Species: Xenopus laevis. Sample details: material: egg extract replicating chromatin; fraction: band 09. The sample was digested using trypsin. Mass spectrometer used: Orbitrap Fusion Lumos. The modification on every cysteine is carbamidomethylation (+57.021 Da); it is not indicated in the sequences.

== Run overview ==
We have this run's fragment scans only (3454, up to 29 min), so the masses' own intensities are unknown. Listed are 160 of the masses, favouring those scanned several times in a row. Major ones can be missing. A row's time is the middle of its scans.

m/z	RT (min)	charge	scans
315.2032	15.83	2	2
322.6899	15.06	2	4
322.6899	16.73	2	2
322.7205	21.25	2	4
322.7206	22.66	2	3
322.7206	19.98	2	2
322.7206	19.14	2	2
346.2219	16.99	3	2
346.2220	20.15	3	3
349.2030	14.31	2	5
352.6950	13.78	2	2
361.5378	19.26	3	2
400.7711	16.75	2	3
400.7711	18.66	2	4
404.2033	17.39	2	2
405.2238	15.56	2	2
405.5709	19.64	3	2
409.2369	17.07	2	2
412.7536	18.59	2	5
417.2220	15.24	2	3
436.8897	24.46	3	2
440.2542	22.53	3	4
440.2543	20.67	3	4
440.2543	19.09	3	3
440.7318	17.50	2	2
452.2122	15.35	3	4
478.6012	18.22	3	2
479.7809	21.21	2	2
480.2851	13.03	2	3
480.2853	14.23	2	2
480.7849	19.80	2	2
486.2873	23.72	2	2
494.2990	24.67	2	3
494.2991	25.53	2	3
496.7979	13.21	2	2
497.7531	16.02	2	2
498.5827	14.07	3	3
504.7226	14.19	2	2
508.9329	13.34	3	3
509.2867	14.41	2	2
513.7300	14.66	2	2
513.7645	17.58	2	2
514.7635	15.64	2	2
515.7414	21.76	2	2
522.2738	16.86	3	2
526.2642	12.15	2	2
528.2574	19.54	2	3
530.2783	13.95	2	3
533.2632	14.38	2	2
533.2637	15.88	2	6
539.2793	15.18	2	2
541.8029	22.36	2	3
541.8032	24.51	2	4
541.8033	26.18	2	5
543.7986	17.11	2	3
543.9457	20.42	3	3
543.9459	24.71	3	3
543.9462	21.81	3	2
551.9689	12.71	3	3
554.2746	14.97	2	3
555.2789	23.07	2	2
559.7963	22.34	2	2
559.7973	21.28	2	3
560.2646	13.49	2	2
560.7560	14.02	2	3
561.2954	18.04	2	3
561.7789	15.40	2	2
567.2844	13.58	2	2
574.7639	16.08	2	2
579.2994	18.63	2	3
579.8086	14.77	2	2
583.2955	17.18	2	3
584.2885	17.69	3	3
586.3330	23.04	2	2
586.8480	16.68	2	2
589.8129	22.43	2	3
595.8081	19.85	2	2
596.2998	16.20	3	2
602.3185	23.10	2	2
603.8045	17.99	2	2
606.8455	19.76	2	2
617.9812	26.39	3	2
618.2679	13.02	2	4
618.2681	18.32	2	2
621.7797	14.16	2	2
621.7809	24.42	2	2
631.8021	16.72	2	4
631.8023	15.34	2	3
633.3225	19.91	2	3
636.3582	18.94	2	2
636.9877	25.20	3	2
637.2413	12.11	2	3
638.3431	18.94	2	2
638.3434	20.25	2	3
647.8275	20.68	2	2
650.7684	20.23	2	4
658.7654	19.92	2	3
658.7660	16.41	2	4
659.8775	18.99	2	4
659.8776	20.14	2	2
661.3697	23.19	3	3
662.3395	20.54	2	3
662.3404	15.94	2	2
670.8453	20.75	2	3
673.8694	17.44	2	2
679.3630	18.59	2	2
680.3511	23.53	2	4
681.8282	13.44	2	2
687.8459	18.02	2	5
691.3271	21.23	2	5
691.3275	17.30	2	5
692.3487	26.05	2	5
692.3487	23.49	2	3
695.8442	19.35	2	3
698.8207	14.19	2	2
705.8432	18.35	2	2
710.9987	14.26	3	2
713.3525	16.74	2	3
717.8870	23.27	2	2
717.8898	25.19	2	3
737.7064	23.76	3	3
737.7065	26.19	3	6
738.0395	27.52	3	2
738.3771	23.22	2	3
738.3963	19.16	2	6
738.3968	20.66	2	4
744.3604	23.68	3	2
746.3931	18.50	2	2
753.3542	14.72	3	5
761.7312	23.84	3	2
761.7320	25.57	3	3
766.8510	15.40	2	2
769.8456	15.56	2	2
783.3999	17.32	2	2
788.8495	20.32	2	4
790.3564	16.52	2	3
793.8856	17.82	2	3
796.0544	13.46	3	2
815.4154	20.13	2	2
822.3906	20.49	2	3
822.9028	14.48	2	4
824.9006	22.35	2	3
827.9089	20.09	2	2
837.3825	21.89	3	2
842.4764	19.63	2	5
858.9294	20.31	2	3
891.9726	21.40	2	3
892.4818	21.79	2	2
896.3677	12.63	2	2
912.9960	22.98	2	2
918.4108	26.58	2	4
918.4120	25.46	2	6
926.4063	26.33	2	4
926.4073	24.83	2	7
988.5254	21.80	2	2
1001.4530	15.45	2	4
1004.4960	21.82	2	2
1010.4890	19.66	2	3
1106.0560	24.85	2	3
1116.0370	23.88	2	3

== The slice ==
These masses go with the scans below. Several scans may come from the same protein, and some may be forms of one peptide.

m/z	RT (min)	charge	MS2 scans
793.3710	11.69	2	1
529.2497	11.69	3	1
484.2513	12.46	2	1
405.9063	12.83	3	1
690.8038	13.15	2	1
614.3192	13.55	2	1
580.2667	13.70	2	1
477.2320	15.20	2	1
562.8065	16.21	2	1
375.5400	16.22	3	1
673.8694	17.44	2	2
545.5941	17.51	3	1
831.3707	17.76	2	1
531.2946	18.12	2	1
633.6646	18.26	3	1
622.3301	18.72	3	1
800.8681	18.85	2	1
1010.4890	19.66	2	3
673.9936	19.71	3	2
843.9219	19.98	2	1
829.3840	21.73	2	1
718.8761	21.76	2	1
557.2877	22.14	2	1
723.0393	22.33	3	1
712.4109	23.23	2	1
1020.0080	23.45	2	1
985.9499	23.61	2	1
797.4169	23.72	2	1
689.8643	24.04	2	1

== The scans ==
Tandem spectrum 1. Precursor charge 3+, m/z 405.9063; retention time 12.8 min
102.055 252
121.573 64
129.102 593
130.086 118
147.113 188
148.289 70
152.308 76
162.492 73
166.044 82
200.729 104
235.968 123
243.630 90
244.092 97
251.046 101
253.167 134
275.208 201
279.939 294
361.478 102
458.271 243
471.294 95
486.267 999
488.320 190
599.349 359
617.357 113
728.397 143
Interpretation: LRSEIENVKK (confidence 45%); else IRSEIENVKK (confidence 45%)
Assignments for the first candidate:
- E immonium, 102.055
- y1-H2O, 129.102
- y1-NH3, 130.086
- y1, 147.113
- internal EN, 244.092
- b2-NH3, 253.167
- y2, 275.208
- a4, 458.271
- y4-NH3, 471.294
- b4, 486.267
- y4, 488.320
- b5, 599.349
- y5, 617.357
- b6, 728.397

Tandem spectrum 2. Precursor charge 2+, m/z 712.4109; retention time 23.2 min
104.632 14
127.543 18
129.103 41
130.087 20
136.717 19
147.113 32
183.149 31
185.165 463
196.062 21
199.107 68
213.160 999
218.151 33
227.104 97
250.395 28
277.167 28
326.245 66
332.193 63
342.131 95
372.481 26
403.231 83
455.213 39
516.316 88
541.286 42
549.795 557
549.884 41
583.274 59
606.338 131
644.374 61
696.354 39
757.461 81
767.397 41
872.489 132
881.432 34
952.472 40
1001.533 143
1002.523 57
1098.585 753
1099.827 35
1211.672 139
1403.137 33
Interpretation: VILPEDLQLANAK (confidence 99%)
From: E3 ubiquitin-protein ligase FANCL (fancl.L, Q4VT49)
Assignments:
- y1-H2O, 129.103
- y1-NH3, 130.087
- y1, 147.113
- a2, 185.165
- internal PE-CO, 199.107
- b2, 213.160
- y2, 218.151
- internal PE, 227.104
- b3, 326.245
- y3, 332.193
- internal PED, 342.131
- y4, 403.231
- internal LPED, 455.213
- y5, 516.316
- y10-NH3++, 541.286
- y10++, 549.795
- internal PEDLQ, 583.274
- y11++, 606.338
- y6, 644.374
- internal PEDLQL, 696.354
- y7, 757.461
- y8, 872.489
- y9, 1001.533
- y10, 1098.585
- y11, 1211.672

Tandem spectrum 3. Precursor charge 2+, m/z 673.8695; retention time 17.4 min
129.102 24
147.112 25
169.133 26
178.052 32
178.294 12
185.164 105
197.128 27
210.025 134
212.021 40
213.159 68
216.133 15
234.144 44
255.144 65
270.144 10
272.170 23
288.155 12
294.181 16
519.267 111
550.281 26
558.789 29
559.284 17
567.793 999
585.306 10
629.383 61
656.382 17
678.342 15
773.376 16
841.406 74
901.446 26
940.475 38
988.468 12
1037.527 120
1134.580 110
Interpretation: VLPPVYQSTQSK (confidence 99%)
From: Aurora kinase B-A (aurkb-a, Q6DE08)
Assignments:
- y1-H2O, 129.102
- y1, 147.112
- internal PV-CO, 169.133
- a2, 185.164
- internal PV, 197.128
- b2, 213.159
- y2-H2O, 216.133
- y2, 234.144
- internal PPV, 294.181
- y9++, 519.267
- y5, 550.281
- y10-H2O++, 558.789
- y10-NH3++, 559.284
- y10++, 567.793
- internal PPVYQ, 585.306
- y6, 678.342
- y7, 841.406
- y8, 940.475
- y9, 1037.527
- y10, 1134.580

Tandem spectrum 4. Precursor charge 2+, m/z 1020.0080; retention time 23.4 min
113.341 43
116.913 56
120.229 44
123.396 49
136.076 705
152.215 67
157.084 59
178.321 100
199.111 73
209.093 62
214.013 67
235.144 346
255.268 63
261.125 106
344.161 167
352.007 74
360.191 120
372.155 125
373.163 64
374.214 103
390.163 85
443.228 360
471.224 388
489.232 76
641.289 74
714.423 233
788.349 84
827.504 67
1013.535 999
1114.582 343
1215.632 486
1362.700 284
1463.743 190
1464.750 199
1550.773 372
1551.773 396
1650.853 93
Interpretation: EPYVSTFTTPSDNLLAQR (confidence 99%)
From: Aurora kinase B-A (aurkb-a, Q6DE08)
Assignments:
- Y immonium, 136.076
- a2, 199.111
- b2-H2O, 209.093
- internal PY, 261.125
- internal PYV, 360.191
- b3-H2O, 372.155
- y3, 374.214
- b3, 390.163
- b4-H2O, 471.224
- b4, 489.232
- y6, 714.423
- y9, 1013.535
- y10, 1114.582
- y11, 1215.632
- y12, 1362.700
- y13, 1463.743
- y13 isotope, 1464.750
- y14, 1550.773
- y14 isotope, 1551.773

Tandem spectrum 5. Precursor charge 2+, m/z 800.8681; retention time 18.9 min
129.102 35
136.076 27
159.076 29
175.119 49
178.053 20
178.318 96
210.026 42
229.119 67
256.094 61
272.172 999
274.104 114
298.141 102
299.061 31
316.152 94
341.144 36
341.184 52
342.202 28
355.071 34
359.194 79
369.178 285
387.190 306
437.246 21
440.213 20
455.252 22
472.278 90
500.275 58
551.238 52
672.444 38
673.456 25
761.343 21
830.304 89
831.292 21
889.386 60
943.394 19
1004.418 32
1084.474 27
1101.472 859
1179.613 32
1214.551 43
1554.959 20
Interpretation: LDSAIPDQVCDDPR (confidence 99%)
From: E3 ubiquitin-protein ligase FANCL (fancl.L, Q4VT49)
Assignments:
- internal SA, 159.076
- y1, 175.119
- b2, 229.119
- internal DSA-H2O, 256.094
- y2, 272.172
- internal DSA, 274.104
- b3-H2O, 298.141
- b3, 316.152
- a4, 359.194
- b4-H2O, 369.178
- b4, 387.190
- internal PDQV, 440.213
- a5, 472.278
- b5, 500.275
- y9++, 551.238
- y7, 889.386
- y8, 1004.418
- y9, 1101.472
- b11, 1214.551

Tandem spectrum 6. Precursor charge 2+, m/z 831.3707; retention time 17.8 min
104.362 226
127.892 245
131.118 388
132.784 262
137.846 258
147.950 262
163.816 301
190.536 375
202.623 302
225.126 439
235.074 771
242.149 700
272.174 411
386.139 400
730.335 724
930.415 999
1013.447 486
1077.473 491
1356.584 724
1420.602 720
Interpretation: LQDDLM[Oxidation]AEEEEAPR (confidence 90%)
From: Cell division cycle-associated protein 7 isoform X1 (XB5882685.L, A0A8J0U8Q3)
Assignments:
- b2-NH3, 225.126
- b2, 242.149
- y2, 272.174
- y6, 730.335
- y8, 930.415
- y9, 1077.473
- y12, 1420.602

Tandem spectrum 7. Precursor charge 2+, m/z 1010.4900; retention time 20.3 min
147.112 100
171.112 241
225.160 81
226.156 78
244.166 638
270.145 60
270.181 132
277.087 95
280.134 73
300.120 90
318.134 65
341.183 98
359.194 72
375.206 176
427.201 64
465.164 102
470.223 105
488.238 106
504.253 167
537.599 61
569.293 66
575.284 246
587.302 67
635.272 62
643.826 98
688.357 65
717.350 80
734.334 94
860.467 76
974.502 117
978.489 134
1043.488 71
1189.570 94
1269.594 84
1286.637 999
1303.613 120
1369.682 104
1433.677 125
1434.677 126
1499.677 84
Interpretation: VAVSTEM[Oxidation]PSQNTALAEMPK (confidence 99%)
From: Aurora kinase B-A (aurkb-a, Q6DE08)
Assignments:
- y1, 147.112
- b2, 171.112
- y2-H2O, 226.156
- y2, 244.166
- b3, 270.181
- internal EM[Oxidation], 277.087
- internal AVST, 359.194
- y3, 375.206
- internal STEM[Oxidation], 465.164
- y4, 504.253
- b6-H2O, 569.293
- y5, 575.284
- b6, 587.302
- y12++, 643.826
- y6, 688.357
- y13++, 717.350
- b7, 734.334
- y8, 860.467
- y9, 974.502
- precursor-CH4SO++, 978.489
- y11, 1189.570
- y12-NH3, 1269.594
- y12, 1286.637
- y13-CH4SO, 1369.682
- y13, 1433.677
- y13 isotope, 1434.677
- b15-NH3, 1499.677

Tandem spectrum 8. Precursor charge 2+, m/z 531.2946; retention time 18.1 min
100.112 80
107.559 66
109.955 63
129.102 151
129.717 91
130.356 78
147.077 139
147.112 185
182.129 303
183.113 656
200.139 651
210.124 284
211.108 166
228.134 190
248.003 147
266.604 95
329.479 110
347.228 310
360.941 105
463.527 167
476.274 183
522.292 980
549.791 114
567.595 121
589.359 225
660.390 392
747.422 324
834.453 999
Interpretation: QVSSALESLK (confidence 99%)
From: E3 ubiquitin-protein ligase FANCL (fancl.L, Q4VT49)
Assignments:
- y1-H2O, 129.102
- y1, 147.112
- a2, 200.139
- b2-H2O, 210.124
- b2-NH3, 211.108
- b2, 228.134
- y3, 347.228
- y4, 476.274
- precursor-H2O++, 522.292
- y5, 589.359
- y6, 660.390
- y7, 747.422
- y8, 834.453

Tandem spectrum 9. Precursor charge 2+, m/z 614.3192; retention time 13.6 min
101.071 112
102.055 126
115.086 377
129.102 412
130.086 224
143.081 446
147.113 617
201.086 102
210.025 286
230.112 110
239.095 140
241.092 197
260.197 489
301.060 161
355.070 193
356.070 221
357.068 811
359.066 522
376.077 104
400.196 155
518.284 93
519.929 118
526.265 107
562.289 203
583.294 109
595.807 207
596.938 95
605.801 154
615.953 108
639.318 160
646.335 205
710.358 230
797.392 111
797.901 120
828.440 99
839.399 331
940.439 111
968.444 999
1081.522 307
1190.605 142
Interpretation: RNEPAAAEELK (confidence 99%)
From: Erlin-2-B (erlin2-b, Q6DKC0)
Assignments:
- E immonium, 102.055
- y1-H2O, 129.102
- y1-NH3, 130.086
- y1, 147.113
- y2, 260.197
- b3, 400.196
- y4, 518.284
- precursor-NH3++, 605.801
- b6, 639.318
- b7, 710.358
- y8, 828.440
- b8, 839.399
- b9, 968.444
- b10, 1081.522

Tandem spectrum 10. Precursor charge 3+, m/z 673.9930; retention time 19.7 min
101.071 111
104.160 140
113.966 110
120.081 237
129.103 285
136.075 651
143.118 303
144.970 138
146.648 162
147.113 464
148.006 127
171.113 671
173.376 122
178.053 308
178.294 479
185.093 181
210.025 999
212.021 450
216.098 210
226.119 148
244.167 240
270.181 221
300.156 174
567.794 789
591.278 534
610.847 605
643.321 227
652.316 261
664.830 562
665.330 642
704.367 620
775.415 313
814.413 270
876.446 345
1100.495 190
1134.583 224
Same neutral mass as scan 7, in a different charge state. A modification may sit on another residue here, which would move the fragments between the two sites. Recurring here: scan 7's b2, b3, y1 and y2.
Interpretation: VAVSTEMPSQNTALAEM[Oxidation]PK (confidence 90%)
From: Aurora kinase B-A (aurkb-a, Q6DE08)
Assignments:
- Q immonium, 101.071
- y1-H2O, 129.103
- a2, 143.118
- y1, 147.113
- b2, 171.113
- y2, 244.167
- b3, 270.181
- y5, 591.278
- y6, 704.367
- y7, 775.415
- y8, 876.446

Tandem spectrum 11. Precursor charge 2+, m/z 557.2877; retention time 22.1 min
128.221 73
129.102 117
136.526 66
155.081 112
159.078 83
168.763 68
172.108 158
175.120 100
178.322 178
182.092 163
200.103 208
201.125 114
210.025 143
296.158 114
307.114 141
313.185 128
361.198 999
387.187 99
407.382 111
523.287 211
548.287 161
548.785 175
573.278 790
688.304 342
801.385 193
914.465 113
Interpretation: QALLDPDWR (confidence 99%)
From: Cell division cycle-associated protein 7 isoform X1 (XB5882685.L, A0A8J0U8Q3)
Assignments:
- a2, 172.108
- y1, 175.120
- b2-H2O, 182.092
- b2, 200.103
- b3-NH3, 296.158
- b3, 313.185
- y2, 361.198
- b5-H2O, 523.287
- precursor-H2O++, 548.287
- precursor-H2O++ isotope, 548.785
- y4, 573.278
- y5, 688.304
- y6, 801.385
- y7, 914.465

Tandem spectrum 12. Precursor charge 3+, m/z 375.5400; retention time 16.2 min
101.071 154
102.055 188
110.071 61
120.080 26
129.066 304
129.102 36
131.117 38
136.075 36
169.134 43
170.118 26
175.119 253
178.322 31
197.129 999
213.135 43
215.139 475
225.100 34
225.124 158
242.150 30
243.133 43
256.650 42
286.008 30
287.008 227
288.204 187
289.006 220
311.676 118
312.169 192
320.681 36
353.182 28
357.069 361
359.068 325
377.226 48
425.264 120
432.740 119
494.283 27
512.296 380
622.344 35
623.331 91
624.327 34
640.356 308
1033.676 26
Interpretation: EIEIQSHLR (confidence 99%)
From: Aurora kinase B-A (aurkb-a, Q6DE08) (or a close relative)
Assignments:
- Q immonium, 101.071
- a1, 102.055
- H immonium, 110.071
- y1, 175.119
- y3++, 213.135
- a2, 215.139
- internal SH, 225.100
- b2-H2O, 225.124
- internal IQ, 242.150
- b2, 243.133
- y4++, 256.650
- y2, 288.204
- y5-H2O++, 311.676
- y5-NH3++, 312.169
- y5++, 320.681
- y6++, 377.226
- y3, 425.264
- y7-H2O++, 432.740
- y4-H2O, 494.283
- y4, 512.296
- y5-H2O, 622.344
- y5-NH3, 623.331
- y5, 640.356

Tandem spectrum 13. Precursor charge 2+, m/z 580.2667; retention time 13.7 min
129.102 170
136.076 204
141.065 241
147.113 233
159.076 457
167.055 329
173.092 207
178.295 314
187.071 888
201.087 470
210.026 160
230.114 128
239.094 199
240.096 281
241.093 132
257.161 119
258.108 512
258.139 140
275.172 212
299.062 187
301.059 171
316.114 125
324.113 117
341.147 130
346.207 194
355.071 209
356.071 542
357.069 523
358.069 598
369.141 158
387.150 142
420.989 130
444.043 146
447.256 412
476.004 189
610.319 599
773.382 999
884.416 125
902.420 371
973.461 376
Interpretation: ADAEYYTAQK (confidence 99%)
From: Erlin-2-B (erlin2-b, Q6DKC0)
Assignments:
- y1-H2O, 129.102
- Y immonium, 136.076
- y1, 147.113
- a2, 159.076
- internal TA, 173.092
- b2, 187.071
- internal AE, 201.087
- a3, 230.114
- b3-H2O, 240.096
- y2-H2O, 257.161
- b3, 258.108
- y2, 275.172
- internal DAE, 316.114
- y3, 346.207
- b4-H2O, 369.141
- b4, 387.150
- y4, 447.256
- y5, 610.319
- y6, 773.382
- y7-H2O, 884.416
- y7, 902.420
- y8, 973.461

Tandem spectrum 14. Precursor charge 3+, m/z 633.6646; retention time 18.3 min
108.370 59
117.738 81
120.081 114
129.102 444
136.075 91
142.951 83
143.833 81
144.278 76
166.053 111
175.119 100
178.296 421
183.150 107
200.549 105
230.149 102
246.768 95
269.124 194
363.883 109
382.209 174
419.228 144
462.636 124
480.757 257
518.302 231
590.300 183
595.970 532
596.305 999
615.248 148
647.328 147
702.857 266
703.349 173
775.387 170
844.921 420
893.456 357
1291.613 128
Interpretation: LPGNLLSEDGKQEVSGQK (confidence 99%)
From: Cell division cycle-associated protein 7 isoform X1 (XB5882685.L, A0A8J0U8Q3)
Assignments:
- y1-H2O, 129.102
- a2, 183.150
- internal PGN, 269.124
- b4, 382.209
- y4, 419.228
- y9++, 480.757
- y5, 518.302
- y17+++, 595.970
- y17+++ isotope, 596.305
- y6, 647.328
- y13++, 702.857
- y7, 775.387
- y16++, 844.921
- y17++, 893.456
- y12, 1291.613

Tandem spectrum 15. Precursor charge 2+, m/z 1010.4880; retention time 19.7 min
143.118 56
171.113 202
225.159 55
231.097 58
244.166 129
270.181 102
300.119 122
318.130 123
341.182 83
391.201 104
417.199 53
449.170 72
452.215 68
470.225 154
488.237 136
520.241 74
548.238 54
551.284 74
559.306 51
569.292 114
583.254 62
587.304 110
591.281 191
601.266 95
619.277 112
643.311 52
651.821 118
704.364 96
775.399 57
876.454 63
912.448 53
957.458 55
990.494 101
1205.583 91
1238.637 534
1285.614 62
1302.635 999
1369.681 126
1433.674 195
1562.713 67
The same precursor as scan 7. A modification may sit on another residue here, which would move the fragments between the two sites. Recurring here: scan 7's b2, b3, b6, y2 and y13.
Interpretation: VAVSTEMPSQNTALAEM[Oxidation]PK (confidence 99%)
From: Aurora kinase B-A (aurkb-a, Q6DE08)
Assignments:
- a2, 143.118
- b2, 171.113
- internal TE, 231.097
- y2, 244.166
- b3, 270.181
- internal STE-H2O, 300.119
- internal STE, 318.130
- y3, 391.201
- internal VSTE, 417.199
- internal STEM, 449.170
- y4, 520.241
- a6, 559.306
- b6-H2O, 569.292
- b6, 587.304
- y5, 591.281
- y12-NH3++, 643.311
- y12++, 651.821
- y6, 704.364
- y7, 775.399
- y8, 876.454
- y9, 990.494
- y11, 1205.583
- y12-CH4SO, 1238.637
- y12-NH3, 1285.614
- y12, 1302.635
- y13-CH4SO, 1369.681
- y13, 1433.674
- y14, 1562.713

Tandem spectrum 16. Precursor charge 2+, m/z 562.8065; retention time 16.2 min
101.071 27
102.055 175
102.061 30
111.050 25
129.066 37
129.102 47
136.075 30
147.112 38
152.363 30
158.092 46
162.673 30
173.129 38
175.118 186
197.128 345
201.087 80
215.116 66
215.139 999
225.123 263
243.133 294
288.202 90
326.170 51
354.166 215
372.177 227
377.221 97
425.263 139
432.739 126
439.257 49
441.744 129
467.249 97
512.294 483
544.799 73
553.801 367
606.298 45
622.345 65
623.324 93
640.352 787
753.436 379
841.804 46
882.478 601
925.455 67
Same neutral mass as scan 12, at another charge and at about the same time. Recurring here: that scan's b2, y1, y2, y3, y4, y5 and y6++.
Interpretation: EIEIQSHLR (confidence 99%)
From: Aurora kinase B-A (aurkb-a, Q6DE08) (or a close relative)
Assignments:
- Q immonium, 101.071
- a1, 102.055
- y1-NH3, 158.092
- y1, 175.118
- a2, 215.139
- b2-H2O, 225.123
- b2, 243.133
- y2, 288.202
- b3-H2O, 354.166
- b3, 372.177
- y6++, 377.221
- y3, 425.263
- y7-H2O++, 432.739
- y7++, 441.744
- b4-H2O, 467.249
- y4, 512.294
- precursor-H2O++, 553.801
- y5-H2O, 622.345
- y5-NH3, 623.324
- y5, 640.352
- y6, 753.436
- y7, 882.478

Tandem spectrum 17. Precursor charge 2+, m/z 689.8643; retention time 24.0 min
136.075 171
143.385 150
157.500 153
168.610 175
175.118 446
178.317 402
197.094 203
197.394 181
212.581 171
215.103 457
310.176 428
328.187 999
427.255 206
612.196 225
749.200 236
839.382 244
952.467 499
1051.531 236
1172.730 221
Interpretation: [Acetyl]-ATLVLDNGAYTAK (confidence 90%)
From: Actin-related protein 6 (actr6.L, A2VDB7)
Assignments:
- Y immonium, 136.075
- b2-H2O, 197.094
- b2, 215.103
- b3-H2O, 310.176
- b3, 328.187
- b4, 427.255
- y8, 839.382
- y9, 952.467
- y10, 1051.531

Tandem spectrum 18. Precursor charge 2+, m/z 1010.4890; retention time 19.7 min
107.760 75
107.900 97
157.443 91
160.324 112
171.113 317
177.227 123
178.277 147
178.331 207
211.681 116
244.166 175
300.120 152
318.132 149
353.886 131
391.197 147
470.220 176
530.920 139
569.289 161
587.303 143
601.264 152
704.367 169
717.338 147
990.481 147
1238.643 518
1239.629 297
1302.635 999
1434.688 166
The same precursor as scan 7. A modification may sit on another residue here, which would move the fragments between the two sites. The peaks in common include that scan's b2, b6, y2 and y13++.
Interpretation: VAVSTEMPSQNTALAEM[Oxidation]PK (confidence 90%)
From: Aurora kinase B-A (aurkb-a, Q6DE08)
Assignments:
- b2, 171.113
- y2, 244.166
- internal STE-H2O, 300.120
- internal STE, 318.132
- y3, 391.197
- b6-H2O, 569.289
- b6, 587.303
- y6, 704.367
- y13++, 717.338
- y9, 990.481
- y12-CH4SO, 1238.643
- y12, 1302.635

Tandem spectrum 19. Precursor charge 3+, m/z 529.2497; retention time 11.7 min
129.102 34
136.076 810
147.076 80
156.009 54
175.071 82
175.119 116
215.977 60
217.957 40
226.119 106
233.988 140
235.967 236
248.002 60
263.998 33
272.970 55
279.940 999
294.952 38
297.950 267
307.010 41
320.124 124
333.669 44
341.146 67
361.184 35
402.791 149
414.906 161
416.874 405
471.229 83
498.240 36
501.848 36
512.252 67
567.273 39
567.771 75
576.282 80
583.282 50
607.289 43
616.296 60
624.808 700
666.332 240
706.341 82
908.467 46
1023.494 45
Interpretation: SSYPQDNKPAHADR (confidence 99%)
From: Nucleoporin Nup37 (nup37.L, Q66IZ6)
Assignments:
- Y immonium, 136.076
- a2, 147.076
- b2, 175.071
- y1, 175.119
- internal PQ, 226.119
- b3-H2O, 320.124
- y6++, 333.669
- internal PQD, 341.146
- y3, 361.184
- y11+++, 416.874
- y12+++, 471.229
- y4, 498.240
- y9++, 512.252
- y10-H2O++, 567.273
- y10-NH3++, 567.771
- y10++, 576.282
- internal PQDNK, 583.282
- y11-NH3++, 616.296
- y11++, 624.808
- y6, 666.332
- y12++, 706.341
- y8, 908.467
- y9, 1023.494

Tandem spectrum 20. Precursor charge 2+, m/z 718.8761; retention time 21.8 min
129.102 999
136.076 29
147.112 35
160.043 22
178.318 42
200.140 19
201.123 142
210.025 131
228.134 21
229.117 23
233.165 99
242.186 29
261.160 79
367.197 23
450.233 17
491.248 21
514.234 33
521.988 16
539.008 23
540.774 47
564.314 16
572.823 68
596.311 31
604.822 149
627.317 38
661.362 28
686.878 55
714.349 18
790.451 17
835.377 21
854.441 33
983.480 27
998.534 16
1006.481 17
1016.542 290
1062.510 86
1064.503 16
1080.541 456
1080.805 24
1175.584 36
Interpretation: DIKPENLLM[Oxidation]GYK (confidence 99%)
From: Aurora kinase B-A (aurkb-a, Q6DE08) (or a close relative)
Assignments:
- y1-H2O, 129.102
- Y immonium, 136.076
- y1, 147.112
- a2, 201.123
- b2, 229.117
- y3, 367.197
- y4-CH4SO, 450.233
- y4, 514.234
- y9++, 540.774
- y10-CH4SO++, 572.823
- y10-NH3++, 596.311
- y10++, 604.822
- y5, 627.317
- y11++, 661.362
- precursor-CH4SO++, 686.878
- internal PENLLM[Oxidation], 714.349
- y7-CH4SO, 790.451
- y7, 854.441
- y8, 983.480
- y9-CH4SO, 1016.542
- y9-H2O, 1062.510
- y9, 1080.541

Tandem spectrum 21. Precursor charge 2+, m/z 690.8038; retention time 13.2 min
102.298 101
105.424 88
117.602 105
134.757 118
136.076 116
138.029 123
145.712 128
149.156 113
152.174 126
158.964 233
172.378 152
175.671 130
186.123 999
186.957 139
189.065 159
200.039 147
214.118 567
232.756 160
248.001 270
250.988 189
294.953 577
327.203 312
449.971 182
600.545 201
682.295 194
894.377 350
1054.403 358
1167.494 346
Interpretation: NVLCSSCNGQGGK (confidence 90%)
From: DnaJ homolog subfamily A member 2 (dnaja2.L, Q7ZWL4)
Assignments:
- a2, 186.123
- b2, 214.118
- b3, 327.203
- precursor-NH3++, 682.295
- y9, 894.377
- y10, 1054.403
- y11, 1167.494

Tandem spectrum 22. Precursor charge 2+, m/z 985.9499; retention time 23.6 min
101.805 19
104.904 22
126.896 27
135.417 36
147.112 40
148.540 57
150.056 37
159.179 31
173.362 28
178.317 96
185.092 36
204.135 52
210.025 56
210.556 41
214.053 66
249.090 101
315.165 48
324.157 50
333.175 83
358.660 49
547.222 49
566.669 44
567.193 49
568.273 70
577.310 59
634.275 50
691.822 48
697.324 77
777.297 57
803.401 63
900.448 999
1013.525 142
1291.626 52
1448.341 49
Interpretation: TM[Oxidation]CGTLDYLPPEMIEGK (confidence 99%)
From: Aurora kinase B-A (aurkb-a, Q6DE08) (or a close relative)
Assignments:
- y1, 147.112
- b2-CH4SO, 185.092
- y2, 204.135
- b2, 249.090
- y3-H2O, 315.165
- internal PPE, 324.157
- y3, 333.175
- b5, 567.193
- y5, 577.310
- internal PPEMIE, 697.324
- b7-H2O, 777.297
- y7, 803.401
- y8, 900.448
- y9, 1013.525
- y11, 1291.626

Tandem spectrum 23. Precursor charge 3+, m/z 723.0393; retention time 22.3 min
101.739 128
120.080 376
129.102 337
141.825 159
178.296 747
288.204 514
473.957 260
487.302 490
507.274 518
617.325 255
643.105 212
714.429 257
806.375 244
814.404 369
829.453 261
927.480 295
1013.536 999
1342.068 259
Compared with scan 4, this peptide measures about 128.09 Da heavier. Recurring here: scan 4's y6 and y9. Shifted by that mass: that scan's b4 to 617.325 (b5 here).
Interpretation: KEPYVSTFTTPSDNLLAQR (confidence 90%)
From: Aurora kinase B-A (aurkb-a, Q6DE08)
Assignments:
- F immonium, 120.080
- y4, 487.302
- y9++, 507.274
- b5, 617.325
- y6, 714.429
- y7, 829.453
- y9, 1013.536

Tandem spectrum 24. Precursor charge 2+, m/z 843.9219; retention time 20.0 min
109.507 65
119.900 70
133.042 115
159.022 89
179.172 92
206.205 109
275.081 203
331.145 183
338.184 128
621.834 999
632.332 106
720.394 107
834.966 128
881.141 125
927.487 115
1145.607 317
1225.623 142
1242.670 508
Interpretation: GICNPPLQNNLQYR (confidence 90%)
From: LOC398743 protein (upk3a.L, Q75W53)
Assignments:
- C(cam) immonium, 133.042
- internal CN, 275.081
- b3, 331.145
- y2, 338.184
- y10++, 621.834
- y9, 1145.607
- y10, 1242.670

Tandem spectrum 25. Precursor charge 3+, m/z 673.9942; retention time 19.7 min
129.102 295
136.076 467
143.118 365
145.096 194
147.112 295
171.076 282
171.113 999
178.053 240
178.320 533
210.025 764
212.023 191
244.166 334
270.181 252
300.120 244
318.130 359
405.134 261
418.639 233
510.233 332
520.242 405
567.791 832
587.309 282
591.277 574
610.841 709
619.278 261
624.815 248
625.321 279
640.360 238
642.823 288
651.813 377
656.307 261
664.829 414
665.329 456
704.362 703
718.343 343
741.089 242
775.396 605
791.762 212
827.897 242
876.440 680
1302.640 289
Same neutral mass as scan 15, at another charge and at about the same time. Recurring here: that scan's y2, y4, y5, y6, y7, y8, y12 and y12++.
Interpretation: VAVSTEMPSQNTALAEM[Oxidation]PK (confidence 99%)
From: Aurora kinase B-A (aurkb-a, Q6DE08)
Assignments:
- y1-H2O, 129.102
- a2, 143.118
- y1, 147.112
- b2, 171.113
- y2, 244.166
- b3, 270.181
- internal STE-H2O, 300.120
- internal STE, 318.130
- y4, 520.242
- b6, 587.309
- y5, 591.277
- y6-CH4SO, 640.360
- y12-H2O++, 642.823
- y12++, 651.813
- y6, 704.362
- b7, 718.343
- y7, 775.396
- y8, 876.440
- y12, 1302.640

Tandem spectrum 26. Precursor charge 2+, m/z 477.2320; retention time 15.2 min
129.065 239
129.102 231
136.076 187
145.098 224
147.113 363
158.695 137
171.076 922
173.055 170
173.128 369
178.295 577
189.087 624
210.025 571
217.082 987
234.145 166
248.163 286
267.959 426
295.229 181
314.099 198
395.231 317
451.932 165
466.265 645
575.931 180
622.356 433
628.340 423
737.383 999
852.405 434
Interpretation: TDDGVAFTK (confidence 99%)
From: Fructose-bisphosphate aldolase (aldoa.L, Q3KPP7)
Assignments:
- y1-H2O, 129.102
- y1, 147.113
- internal DG, 173.055
- a2, 189.087
- b2, 217.082
- y2, 248.163
- b3-H2O, 314.099
- y3, 395.231
- y4, 466.265
- y6, 622.356
- y7, 737.383
- y8, 852.405

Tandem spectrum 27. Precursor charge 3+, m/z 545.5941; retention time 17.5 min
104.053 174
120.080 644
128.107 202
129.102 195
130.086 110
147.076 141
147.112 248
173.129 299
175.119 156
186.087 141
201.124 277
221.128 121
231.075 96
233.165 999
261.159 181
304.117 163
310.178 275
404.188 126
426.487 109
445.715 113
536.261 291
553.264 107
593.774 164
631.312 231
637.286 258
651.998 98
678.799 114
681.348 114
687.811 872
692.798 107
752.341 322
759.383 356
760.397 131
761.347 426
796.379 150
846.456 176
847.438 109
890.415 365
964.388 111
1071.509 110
Interpretation: IFTSDFQDKNEYK (confidence 99%)
From: Nucleoporin Nup37 (nup37.L, Q66IZ6)
Assignments:
- F immonium, 120.080
- y1-H2O, 129.102
- y1-NH3, 130.086
- y2-NH3++, 147.076
- y1, 147.112
- a2, 233.165
- b2, 261.159
- y2, 310.178
- y8++, 536.261
- y4, 553.264
- y9++, 593.774
- y10++, 637.286
- y11-H2O++, 678.799
- y5, 681.348
- y11++, 687.811
- y12-H2O++, 752.341
- y12++, 761.347
- y6, 796.379
- y8, 1071.509

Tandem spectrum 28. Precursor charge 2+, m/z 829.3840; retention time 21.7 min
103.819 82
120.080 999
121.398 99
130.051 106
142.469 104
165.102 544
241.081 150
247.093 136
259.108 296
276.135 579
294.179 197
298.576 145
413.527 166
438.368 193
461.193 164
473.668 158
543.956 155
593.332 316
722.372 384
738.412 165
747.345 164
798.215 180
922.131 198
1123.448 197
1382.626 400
Interpretation: FQEEDSTVEGIEFK (confidence 90%)
From: Nucleoporin Nup37 (nup37.L, Q66IZ6)
Assignments:
- F immonium, 120.080
- b2-NH3, 259.108
- b2, 276.135
- y2, 294.179
- y5, 593.332
- y6, 722.372
- y13-NH3++, 747.345
- y12, 1382.626

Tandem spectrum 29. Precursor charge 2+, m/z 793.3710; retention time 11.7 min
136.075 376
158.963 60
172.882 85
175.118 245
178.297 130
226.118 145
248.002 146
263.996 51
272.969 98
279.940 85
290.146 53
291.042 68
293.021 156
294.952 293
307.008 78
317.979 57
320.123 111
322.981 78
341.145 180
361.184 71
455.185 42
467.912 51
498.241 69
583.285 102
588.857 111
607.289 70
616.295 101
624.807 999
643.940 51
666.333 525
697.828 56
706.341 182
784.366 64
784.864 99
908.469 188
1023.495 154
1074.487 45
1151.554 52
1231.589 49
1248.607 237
Same neutral mass as scan 19, at another charge and at about the same time. The peaks in common include that scan's y1, y3, y4, y6, y8, y9, y11++ and y12++.
Interpretation: SSYPQDNKPAHADR (confidence 99%)
From: Nucleoporin Nup37 (nup37.L, Q66IZ6)
Assignments:
- Y immonium, 136.075
- y1, 175.118
- internal PQ, 226.118
- y2, 290.146
- b3-H2O, 320.123
- internal PQD, 341.145
- y3, 361.184
- internal PQDN, 455.185
- y4, 498.241
- internal PQDNK, 583.285
- y11-NH3++, 616.295
- y11++, 624.807
- y6, 666.333
- y12-NH3++, 697.828
- y12++, 706.341
- precursor-H2O++, 784.366
- precursor-NH3++, 784.864
- y8, 908.469
- y9, 1023.495
- y10, 1151.554
- y11-NH3, 1231.589
- y11, 1248.607

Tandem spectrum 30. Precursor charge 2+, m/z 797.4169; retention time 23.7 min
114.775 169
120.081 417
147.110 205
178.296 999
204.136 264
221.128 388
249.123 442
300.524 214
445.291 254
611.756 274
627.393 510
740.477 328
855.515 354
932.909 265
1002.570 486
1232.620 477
Interpretation: FTIDDFDIGRPLGK (confidence 99%)
From: Aurora kinase B-A (aurkb-a, Q6DE08) (or a close relative)
Assignments:
- F immonium, 120.081
- y1, 147.110
- y2, 204.136
- a2, 221.128
- b2, 249.123
- y6, 627.393
- y7, 740.477
- y8, 855.515
- y9, 1002.570
- y11, 1232.620

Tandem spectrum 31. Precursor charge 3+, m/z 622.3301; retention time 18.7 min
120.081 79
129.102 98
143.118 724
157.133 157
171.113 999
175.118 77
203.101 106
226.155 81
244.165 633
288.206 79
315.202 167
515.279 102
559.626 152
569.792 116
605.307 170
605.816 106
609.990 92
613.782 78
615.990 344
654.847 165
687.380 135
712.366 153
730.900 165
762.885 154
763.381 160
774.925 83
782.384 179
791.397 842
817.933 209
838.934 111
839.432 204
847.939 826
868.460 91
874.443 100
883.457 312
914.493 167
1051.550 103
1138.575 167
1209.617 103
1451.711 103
Interpretation: VALGTDVASHNTALAEAPK (confidence 99%)
From: Aurora kinase B-B (aurkb-b, Q6GPL3)
Assignments:
- y1-H2O, 129.102
- a2, 143.118
- b2, 171.113
- y2-H2O, 226.155
- y2, 244.165
- y3, 315.202
- y5, 515.279
- y11++, 569.792
- y12++, 605.307
- y13++, 654.847
- y14++, 712.366
- y15++, 762.885
- y15++ isotope, 763.381
- y16-H2O++, 782.384
- y16++, 791.397
- y17-H2O++, 838.934
- y17-NH3++, 839.432
- y17++, 847.939
- y18-H2O++, 874.443
- y18++, 883.457
- y9, 914.493
- y10, 1051.550
- y11, 1138.575
- y12, 1209.617

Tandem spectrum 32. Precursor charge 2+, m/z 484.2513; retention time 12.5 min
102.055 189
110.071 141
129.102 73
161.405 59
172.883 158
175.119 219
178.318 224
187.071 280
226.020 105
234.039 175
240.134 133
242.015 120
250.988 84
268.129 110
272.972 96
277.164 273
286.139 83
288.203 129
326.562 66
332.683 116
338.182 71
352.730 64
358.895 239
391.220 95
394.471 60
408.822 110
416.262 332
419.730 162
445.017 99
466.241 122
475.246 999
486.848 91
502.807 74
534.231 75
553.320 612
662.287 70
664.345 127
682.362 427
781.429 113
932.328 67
Interpretation: EGVEHQLR (confidence 99%)
From: Aurora kinase B-A (aurkb-a, Q6DE08) (or a close relative)
Assignments:
- a1, 102.055
- H immonium, 110.071
- y1, 175.119
- b2, 187.071
- b3-H2O, 268.129
- y4++, 277.164
- b3, 286.139
- y2, 288.203
- y5-H2O++, 332.683
- y6++, 391.220
- y3, 416.262
- y7++, 419.730
- precursor-H2O++, 475.246
- b5-H2O, 534.231
- y4, 553.320
- b6-H2O, 662.287
- y5, 682.362
- y6, 781.429

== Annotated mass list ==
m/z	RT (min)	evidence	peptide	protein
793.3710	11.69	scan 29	SSYPQDNKPAHADR	nup37.L
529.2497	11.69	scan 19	SSYPQDNKPAHADR	nup37.L
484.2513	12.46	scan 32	EGVEHQLR	aurkb-a (or a close relative)
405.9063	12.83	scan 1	LRSEIENVKK (I or L uncertain)	-
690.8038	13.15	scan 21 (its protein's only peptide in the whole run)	NVLCSSCNGQGGK	dnaja2.L (rests on one peptide)
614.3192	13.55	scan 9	RNEPAAAEELK	erlin2-b
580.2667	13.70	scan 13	ADAEYYTAQK	erlin2-b
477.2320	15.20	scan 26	TDDGVAFTK	aldoa.L
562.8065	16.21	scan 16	EIEIQSHLR	aurkb-a (or a close relative)
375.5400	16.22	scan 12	EIEIQSHLR	aurkb-a (or a close relative)
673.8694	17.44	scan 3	VLPPVYQSTQSK	aurkb-a
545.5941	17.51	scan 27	IFTSDFQDKNEYK	nup37.L
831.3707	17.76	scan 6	LQDDLM[Oxidation]AEEEEAPR	Cell division cycle-associated protein 7 isoform X1 (A0A8J0U8Q3)
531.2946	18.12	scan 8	QVSSALESLK	fancl.L
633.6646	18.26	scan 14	LPGNLLSEDGKQEVSGQK	Cell division cycle-associated protein 7 isoform X1 (A0A8J0U8Q3)
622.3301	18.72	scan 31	VALGTDVASHNTALAEAPK	aurkb-b
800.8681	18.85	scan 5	LDSAIPDQVCDDPR	fancl.L
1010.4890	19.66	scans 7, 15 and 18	VAVSTEMPSQNTALAEM[Oxidation]PK	aurkb-a
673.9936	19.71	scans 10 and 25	VAVSTEMPSQNTALAEM[Oxidation]PK	aurkb-a
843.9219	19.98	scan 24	GICNPPLQNNLQYR	upk3a.L
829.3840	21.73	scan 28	FQEEDSTVEGIEFK	nup37.L
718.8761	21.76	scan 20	DIKPENLLM[Oxidation]GYK	aurkb-a (or a close relative)
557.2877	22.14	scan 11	QALLDPDWR	Cell division cycle-associated protein 7 isoform X1 (A0A8J0U8Q3)
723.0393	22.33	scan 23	KEPYVSTFTTPSDNLLAQR	aurkb-a
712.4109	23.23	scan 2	VILPEDLQLANAK	fancl.L
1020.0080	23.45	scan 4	EPYVSTFTTPSDNLLAQR	aurkb-a
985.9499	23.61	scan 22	TM[Oxidation]CGTLDYLPPEMIEGK	aurkb-a (or a close relative)
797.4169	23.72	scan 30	FTIDDFDIGRPLGK	aurkb-a (or a close relative)
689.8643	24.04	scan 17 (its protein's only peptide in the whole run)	[Acetyl]-ATLVLDNGAYTAK	actr6.L (rests on one peptide)

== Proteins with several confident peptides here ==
- Scans 2, 5 and 8: 3 peptides of E3 ubiquitin-protein ligase FANCL (fancl.L, Q4VT49). These scans cover residues 38-50, 186-195 and 312-325 of its 372 residues.
- Scans 3, 4, 7, 10, 12, 15, 16, 18, 20, 22, 23, 25, 30 and 32: 9 peptides of Aurora kinase B-A (aurkb-a, Q6DE08). These scans cover residues 31-49, 67-85, 88-101, 132-139, 141-149, 216-227, 248-264 and 350-361 of its 361 residues. 5 of the peptides could also come from a close relative.
- Scans 6, 11 and 14: 3 peptides of Cell division cycle-associated protein 7 isoform X1 (XB5882685.L, A0A8J0U8Q3). These scans cover residues 158-175, 224-237 and 325-333 of its 388 residues.
- Scans 9 and 13: 2 peptides of Erlin-2-B (erlin2-b, Q6DKC0). These scans cover residues 258-267 and 320-330 of its 330 residues.
- Scans 19, 27, 28 and 29: 3 peptides of Nucleoporin Nup37 (nup37.L, Q66IZ6). These scans cover residues 51-64, 106-118 and 240-253 of its 326 residues.